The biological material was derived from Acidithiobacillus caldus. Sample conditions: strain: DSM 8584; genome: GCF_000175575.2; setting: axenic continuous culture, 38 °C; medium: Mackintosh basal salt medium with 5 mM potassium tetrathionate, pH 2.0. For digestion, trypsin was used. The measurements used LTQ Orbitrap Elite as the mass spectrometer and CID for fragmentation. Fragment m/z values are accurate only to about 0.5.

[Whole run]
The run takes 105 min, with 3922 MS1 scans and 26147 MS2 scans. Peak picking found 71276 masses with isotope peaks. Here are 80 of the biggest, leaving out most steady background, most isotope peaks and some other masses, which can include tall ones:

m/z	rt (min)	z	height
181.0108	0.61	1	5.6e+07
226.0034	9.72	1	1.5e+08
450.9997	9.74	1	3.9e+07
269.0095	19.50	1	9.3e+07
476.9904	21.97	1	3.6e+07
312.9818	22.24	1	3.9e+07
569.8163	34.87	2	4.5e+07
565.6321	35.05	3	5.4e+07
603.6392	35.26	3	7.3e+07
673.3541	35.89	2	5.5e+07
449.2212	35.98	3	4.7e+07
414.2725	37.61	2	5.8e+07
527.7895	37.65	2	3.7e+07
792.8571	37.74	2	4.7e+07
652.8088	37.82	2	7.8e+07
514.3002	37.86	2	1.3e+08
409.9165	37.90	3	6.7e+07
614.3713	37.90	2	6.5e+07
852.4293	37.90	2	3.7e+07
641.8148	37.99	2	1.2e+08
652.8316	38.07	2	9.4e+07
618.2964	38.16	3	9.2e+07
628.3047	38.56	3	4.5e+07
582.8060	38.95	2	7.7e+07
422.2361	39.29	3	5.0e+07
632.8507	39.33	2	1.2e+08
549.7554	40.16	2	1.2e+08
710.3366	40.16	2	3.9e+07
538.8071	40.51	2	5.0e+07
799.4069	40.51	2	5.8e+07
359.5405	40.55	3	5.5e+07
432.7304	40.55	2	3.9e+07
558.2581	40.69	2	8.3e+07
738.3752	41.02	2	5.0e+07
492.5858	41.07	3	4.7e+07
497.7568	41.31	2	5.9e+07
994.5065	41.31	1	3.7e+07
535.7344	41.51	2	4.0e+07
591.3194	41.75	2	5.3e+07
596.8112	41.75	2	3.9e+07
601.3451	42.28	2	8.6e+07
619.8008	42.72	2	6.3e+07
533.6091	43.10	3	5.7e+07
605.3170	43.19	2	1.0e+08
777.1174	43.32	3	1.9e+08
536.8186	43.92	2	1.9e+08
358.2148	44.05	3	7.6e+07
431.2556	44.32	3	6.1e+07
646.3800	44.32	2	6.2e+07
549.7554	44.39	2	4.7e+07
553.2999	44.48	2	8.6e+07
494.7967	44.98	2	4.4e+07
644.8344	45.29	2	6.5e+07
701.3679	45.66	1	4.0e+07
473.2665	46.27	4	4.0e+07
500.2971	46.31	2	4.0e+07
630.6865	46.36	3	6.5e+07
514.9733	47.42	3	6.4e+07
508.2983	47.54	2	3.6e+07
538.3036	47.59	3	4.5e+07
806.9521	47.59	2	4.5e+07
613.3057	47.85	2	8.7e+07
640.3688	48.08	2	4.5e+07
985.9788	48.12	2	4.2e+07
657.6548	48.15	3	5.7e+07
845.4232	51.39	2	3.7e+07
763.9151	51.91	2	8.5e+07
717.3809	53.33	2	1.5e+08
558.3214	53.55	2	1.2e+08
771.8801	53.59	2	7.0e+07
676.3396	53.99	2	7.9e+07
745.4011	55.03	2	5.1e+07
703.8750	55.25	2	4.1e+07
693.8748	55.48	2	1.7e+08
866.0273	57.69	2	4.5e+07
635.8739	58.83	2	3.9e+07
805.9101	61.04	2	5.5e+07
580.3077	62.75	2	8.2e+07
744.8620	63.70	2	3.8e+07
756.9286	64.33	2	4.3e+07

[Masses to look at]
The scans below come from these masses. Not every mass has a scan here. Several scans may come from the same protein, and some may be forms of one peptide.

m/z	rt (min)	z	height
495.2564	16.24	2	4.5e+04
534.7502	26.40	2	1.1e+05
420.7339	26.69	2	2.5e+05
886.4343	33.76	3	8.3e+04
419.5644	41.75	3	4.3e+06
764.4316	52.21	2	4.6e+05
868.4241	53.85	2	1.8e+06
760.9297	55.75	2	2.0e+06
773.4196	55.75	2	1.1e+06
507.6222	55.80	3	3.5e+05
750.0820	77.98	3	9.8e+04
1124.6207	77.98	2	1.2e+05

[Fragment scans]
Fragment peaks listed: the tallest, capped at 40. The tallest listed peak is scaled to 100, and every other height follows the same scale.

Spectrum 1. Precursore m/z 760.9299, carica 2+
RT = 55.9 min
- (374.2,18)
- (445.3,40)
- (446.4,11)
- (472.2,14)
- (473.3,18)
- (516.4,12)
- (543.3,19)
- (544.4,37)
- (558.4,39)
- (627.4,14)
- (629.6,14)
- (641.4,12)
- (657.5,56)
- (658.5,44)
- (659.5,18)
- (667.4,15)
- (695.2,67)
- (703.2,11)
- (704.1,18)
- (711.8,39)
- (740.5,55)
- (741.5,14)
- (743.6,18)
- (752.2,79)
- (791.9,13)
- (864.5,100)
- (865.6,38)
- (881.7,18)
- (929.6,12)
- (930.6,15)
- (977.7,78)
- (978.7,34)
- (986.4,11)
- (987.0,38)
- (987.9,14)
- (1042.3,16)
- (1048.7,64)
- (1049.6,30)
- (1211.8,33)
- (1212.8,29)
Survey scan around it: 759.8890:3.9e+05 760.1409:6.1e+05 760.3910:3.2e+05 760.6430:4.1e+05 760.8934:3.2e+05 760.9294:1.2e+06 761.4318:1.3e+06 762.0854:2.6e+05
Peak assignments: 864.5: y7, 977.7: y8 +L, 1048.7: y9 +A, 1211.8: y10 +Y, 711.8: y12++ +PI, 473.3: b4, 544.4: b5 +A, 657.5: b6 +L, 740.5: b7-H2O, 445.3: a4, 516.4: a5, 752.2: prec-H2O++, 741.5: b7-H2O isotope, 865.6: y7 isotope, 978.7: y8 isotope, 1049.6: y9 isotope, 1212.8: y10 isotope
Peptide matches:
- VPIYALTPQVYTR	0.90

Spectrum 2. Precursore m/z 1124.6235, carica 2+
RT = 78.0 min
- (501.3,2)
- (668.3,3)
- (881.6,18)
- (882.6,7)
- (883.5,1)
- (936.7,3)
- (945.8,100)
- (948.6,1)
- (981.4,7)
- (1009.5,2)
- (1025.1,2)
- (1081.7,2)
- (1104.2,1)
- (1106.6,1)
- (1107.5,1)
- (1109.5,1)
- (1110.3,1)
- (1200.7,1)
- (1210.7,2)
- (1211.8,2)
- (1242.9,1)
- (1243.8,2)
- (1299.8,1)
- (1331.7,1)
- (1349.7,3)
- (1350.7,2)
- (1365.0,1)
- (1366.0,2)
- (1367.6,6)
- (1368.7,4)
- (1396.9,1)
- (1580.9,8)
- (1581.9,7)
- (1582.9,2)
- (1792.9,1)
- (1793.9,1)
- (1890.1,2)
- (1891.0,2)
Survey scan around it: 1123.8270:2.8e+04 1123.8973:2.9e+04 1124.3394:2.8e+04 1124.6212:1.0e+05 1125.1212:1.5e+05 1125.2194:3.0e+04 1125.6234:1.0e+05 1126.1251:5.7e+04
Peak assignments: 501.3: y4, 881.6: y8, 1210.7: y11 +ETV, 1580.9: y14 +PSW, 1890.1: y17 +PPD, 945.8: y17++, 981.4: y18++ +A, 668.3: b7, 1367.6: b13, 936.7: y17-H2O++, 1349.7: b13-H2O, 882.6: y8 isotope, 1211.8: y11 isotope, 1350.7: b13-H2O isotope, 1368.7: b13 isotope, 1581.9: y14 isotope, 1891.0: y17 isotope
Peptide matches:
- ISSAPPDPSWETVPLGILLQK	0.99

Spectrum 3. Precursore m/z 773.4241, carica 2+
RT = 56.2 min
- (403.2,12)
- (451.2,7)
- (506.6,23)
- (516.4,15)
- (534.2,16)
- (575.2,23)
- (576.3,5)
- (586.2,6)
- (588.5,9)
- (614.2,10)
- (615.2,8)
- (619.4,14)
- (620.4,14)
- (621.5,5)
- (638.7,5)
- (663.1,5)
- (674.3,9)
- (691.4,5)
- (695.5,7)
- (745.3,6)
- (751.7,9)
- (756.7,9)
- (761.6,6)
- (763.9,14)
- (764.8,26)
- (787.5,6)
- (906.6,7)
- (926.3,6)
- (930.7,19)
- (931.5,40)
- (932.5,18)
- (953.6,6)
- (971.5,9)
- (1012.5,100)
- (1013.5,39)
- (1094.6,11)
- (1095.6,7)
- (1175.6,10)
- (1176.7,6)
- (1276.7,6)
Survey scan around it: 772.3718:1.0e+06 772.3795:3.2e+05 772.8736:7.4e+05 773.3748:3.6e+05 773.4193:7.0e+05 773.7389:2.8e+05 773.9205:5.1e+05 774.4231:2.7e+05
Peak assignments: 403.2: y3 +VER, 575.2: y5 +GD, 674.3: y6 +V, 787.5: y7 +L, 1012.5: y9 +PQ, 1175.6: y10 +Y, 588.5: y10++, 1276.7: y11 +T, 638.7: y11++, 695.5: y12++ +I, 534.2: b5, 971.5: b9, 953.6: b9-H2O, 576.3: y5 isotope, 1013.5: y9 isotope, 1176.7: y10 isotope
Peptide matches:
- VGITYPQLVGDVER	0.99

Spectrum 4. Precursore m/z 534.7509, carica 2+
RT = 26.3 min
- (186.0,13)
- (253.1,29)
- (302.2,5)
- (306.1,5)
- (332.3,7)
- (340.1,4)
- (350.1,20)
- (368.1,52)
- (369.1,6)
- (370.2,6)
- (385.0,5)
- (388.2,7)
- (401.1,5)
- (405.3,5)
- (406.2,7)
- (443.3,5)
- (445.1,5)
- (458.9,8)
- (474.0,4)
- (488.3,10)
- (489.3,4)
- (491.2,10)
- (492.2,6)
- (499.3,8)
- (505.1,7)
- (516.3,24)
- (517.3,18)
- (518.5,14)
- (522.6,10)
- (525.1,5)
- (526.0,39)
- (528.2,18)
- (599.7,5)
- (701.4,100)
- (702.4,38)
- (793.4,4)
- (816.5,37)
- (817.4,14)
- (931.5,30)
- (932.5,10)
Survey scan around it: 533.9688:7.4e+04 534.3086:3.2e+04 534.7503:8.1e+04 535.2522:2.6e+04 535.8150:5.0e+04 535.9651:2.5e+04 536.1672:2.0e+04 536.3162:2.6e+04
Peak assignments: 306.1: y2 +MR, 405.3: y3 +V, 701.4: y6 +PAQ, 816.5: y7 +D, 931.5: y8 +D, 253.1: b2 +HD, 368.1: b3 +D, 388.2: y3-NH3, 516.3: y4-NH3, 350.1: b3-H2O, 340.1: a3, 526.0: prec-H2O++, 369.1: b3 isotope, 702.4: y6 isotope, 817.4: y7 isotope, 932.5: y8 isotope
Peptide matches:
- HDDPAQVMR	0.99

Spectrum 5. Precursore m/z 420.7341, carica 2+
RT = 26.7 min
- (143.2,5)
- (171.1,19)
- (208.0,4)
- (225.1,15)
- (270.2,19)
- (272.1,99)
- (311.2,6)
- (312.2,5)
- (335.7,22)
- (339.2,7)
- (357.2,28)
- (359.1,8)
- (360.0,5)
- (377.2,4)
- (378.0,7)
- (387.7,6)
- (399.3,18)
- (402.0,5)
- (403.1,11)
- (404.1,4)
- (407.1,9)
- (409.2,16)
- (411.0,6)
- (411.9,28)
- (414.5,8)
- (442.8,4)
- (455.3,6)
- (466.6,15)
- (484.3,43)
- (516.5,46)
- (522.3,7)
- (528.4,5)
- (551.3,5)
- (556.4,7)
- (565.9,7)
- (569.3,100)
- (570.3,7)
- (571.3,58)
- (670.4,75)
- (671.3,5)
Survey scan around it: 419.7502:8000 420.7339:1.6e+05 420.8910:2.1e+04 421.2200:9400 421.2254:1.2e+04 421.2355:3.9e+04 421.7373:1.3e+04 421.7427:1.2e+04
Peak assignments: 272.1: y2 +PR, 484.3: y4 +PD, 571.3: y5 +S, 670.4: y6 +V, 335.7: y6++, 171.1: b2 +VA, 270.2: b3 +V, 357.2: b4 +S, 569.3: b6 +PD, 339.2: b4-H2O, 551.3: b6-H2O, 143.2: a2, 411.9: prec-H2O++, 570.3: b6 isotope, 671.3: y6 isotope
Peptide matches:
- VAVSPDPR	0.99

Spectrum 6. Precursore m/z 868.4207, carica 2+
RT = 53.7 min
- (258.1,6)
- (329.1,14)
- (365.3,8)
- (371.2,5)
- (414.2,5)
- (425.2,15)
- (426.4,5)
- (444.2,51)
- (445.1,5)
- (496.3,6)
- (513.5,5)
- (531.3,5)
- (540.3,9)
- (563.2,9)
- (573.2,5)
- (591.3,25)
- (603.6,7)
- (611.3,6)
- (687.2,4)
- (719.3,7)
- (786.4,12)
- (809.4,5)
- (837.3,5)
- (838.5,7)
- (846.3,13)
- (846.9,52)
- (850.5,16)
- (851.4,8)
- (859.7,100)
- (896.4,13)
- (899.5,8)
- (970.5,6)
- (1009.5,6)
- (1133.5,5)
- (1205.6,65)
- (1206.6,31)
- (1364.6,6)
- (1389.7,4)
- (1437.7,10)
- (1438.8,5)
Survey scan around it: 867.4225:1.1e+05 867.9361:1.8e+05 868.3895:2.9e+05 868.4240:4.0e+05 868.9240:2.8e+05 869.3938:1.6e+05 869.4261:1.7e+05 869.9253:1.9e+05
Peak assignments: 809.4: y7, 896.4: y8 +S, 1009.5: y9 +L, 1205.6: y11 +PV, 603.6: y11++, 1437.7: y13 +TM, 719.3: y13++, 531.3: b5, 444.2: y4-H2O, 496.3: y9-H2O++, 513.5: b5-H2O, 611.3: b6-NH3, 899.5: a9, 859.7: prec-H2O++, 1206.6: y11 isotope, 1438.8: y13 isotope
Peptide matches:
- QAVTMPVLSDTMETGR	0.90

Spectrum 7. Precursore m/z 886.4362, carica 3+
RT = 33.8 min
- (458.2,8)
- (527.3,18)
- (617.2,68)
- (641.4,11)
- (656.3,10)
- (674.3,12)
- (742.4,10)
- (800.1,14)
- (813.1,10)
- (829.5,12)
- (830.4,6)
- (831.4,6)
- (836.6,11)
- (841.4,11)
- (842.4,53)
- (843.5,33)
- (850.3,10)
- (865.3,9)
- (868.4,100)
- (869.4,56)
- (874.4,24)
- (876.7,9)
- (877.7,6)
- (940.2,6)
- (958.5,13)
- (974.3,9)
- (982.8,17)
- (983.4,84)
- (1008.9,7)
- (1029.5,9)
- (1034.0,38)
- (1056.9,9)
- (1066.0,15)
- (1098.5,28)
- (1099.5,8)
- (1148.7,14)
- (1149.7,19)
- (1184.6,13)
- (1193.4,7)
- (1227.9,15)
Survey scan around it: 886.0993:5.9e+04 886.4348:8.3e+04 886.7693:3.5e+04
Peak assignments: 527.3: y5, 641.4: y6 +N, 742.4: y7 +T, 829.5: y8 +S, 958.5: y9 +E, 1029.5: y10 +A, 800.1: y16++, 983.4: y20++, 1034.0: y21++ +T, 1098.5: y22++ +E, 1148.7: y23++ +T, 1227.9: y25++ +SA, 1008.9: b21++, 1066.0: b22++ +N, 1149.7: b24++ +PA, 1193.4: b25++ +S, 674.3: b7-H2O, 842.4: b9-H2O, 850.3: b18++ or y17++, 830.4: y8 isotope, 843.5: b9-H2O isotope
Peptide matches:
- TTSATETPAPTPKADSAAESTNPASPR picked at isotope +1	0.99

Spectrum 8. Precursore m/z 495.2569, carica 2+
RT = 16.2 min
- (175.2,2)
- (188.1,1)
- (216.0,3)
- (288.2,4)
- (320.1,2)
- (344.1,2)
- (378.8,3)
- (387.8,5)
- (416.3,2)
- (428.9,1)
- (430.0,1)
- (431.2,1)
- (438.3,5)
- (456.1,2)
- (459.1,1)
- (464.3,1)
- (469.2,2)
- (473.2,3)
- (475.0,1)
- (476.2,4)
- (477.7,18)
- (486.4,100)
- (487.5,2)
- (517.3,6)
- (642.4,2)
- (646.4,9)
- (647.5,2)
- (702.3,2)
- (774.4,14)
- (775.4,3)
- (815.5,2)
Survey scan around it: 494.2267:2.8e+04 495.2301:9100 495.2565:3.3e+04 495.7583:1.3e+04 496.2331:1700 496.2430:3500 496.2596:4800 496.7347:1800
Peak assignments: 288.2: y2 +IR, 416.3: y3 +Q, 517.3: y4 +T, 646.4: y5 +E, 774.4: y6 +Q, 387.8: y6++, 438.3: y7++ +T, 216.0: b2 +NT, 473.2: b4 +QE, 702.3: b6 +TQ, 378.8: y6-H2O++, 456.1: b4-NH3, 188.1: a2, 486.4: prec-H2O++, 647.5: y5 isotope, 775.4: y6 isotope
Peptide matches:
- NTQETQIR	0.99

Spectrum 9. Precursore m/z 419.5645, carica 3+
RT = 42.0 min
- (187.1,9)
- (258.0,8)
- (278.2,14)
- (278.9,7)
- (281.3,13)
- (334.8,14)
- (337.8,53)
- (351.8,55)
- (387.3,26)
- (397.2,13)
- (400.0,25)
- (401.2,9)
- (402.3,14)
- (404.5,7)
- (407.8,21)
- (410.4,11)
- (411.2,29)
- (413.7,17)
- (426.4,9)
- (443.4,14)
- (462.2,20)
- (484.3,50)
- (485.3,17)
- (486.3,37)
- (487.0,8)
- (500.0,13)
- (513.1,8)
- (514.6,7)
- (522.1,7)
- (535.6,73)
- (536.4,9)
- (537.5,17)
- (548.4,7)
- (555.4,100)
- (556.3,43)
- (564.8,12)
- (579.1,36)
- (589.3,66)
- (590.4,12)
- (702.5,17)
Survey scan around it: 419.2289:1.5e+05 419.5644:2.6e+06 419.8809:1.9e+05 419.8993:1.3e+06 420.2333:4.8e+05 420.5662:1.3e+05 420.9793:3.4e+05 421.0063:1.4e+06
Peak assignments: -
Peptide matches: no confident match

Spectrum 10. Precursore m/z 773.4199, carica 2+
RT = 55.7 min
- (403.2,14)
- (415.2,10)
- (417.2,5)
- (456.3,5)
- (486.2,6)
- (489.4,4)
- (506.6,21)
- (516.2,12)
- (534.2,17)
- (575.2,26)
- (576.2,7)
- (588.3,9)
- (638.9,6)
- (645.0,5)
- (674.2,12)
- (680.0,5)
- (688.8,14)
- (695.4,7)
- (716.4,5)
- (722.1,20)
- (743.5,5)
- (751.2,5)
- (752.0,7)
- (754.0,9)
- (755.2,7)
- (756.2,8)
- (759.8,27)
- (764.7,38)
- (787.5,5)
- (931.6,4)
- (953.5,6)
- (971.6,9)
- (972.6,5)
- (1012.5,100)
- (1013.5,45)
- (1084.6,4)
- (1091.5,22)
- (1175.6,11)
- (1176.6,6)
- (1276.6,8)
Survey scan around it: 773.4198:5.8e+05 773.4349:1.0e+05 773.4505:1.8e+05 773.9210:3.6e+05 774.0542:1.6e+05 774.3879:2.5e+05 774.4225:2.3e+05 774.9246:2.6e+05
The same precursor as scan 3 and at about the same time. Shared peaks include scan 3's y6, y7, y9, y10, y10++, y11, y11++ and y12++.
Peak assignments: 403.2: y3 +VER, 575.2: y5 +GD, 674.2: y6 +V, 787.5: y7 +L, 1012.5: y9 +PQ, 1175.6: y10 +Y, 588.3: y10++, 1276.6: y11 +T, 638.9: y11++, 695.4: y12++ +I, 534.2: b5, 971.6: b9, 516.2: b5-H2O, 953.5: b9-H2O, 764.7: prec-H2O++, 576.2: y5 isotope, 972.6: b9 isotope, 1013.5: y9 isotope, 1176.6: y10 isotope
Peptide matches:
- VGITYPQLVGDVER	0.99

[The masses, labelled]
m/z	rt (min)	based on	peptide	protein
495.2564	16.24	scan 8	NTQETQIR	hisB
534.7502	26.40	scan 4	HDDPAQVMR	Pyruvate kinase (A0A1E7YJ32)
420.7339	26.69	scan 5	VAVSPDPR	hisB
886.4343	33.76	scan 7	TTSATETPAPTPKADSAAESTNPASPR picked at isotope +1	Dihydrolipoamide acetyltransferase component of pyruvate dehydrogenase complex (A0A1E7YQM2)
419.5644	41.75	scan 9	unlabelled	-
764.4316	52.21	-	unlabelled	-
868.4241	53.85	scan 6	QAVTMPVLSDTMETGR	Dihydrolipoamide acetyltransferase component of pyruvate dehydrogenase complex (A0A1E7YQM2)
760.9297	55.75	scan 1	VPIYALTPQVYTR	Pyruvate kinase (A0A1E7YJ32)
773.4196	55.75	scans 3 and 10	VGITYPQLVGDVER	Pyruvate kinase (A0A1E7YJ32)
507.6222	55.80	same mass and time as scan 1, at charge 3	VPIYALTPQVYTR	Pyruvate kinase (A0A1E7YJ32)
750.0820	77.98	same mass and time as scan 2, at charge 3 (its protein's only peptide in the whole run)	ISSAPPDPSWETVPLGILLQK	Magnesium transporter (A0A1E7YSV7) (rests on one peptide)
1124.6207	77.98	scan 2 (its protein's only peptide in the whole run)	ISSAPPDPSWETVPLGILLQK	Magnesium transporter (A0A1E7YSV7) (rests on one peptide)

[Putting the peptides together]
- Scans 1, 3, 4 and 10: 3 peptides of Pyruvate kinase (BAE27_14755, A0A1E7YJ32). These scans cover residues 105-118, 393-405 and 424-432 of its 478 residues.
- Scans 5 and 8: 2 peptides of Imidazoleglycerol-phosphate dehydratase (hisB, A0A1E7YS11). These scans cover residues 11-18 and 178-185 of its 198 residues.
- Scans 6 and 7: 2 peptides of Dihydrolipoamide acetyltransferase component of pyruvate dehydrogenase complex (BAE27_02755, A0A1E7YQM2). These scans cover residues 3-18 and 92-118 of its 428 residues.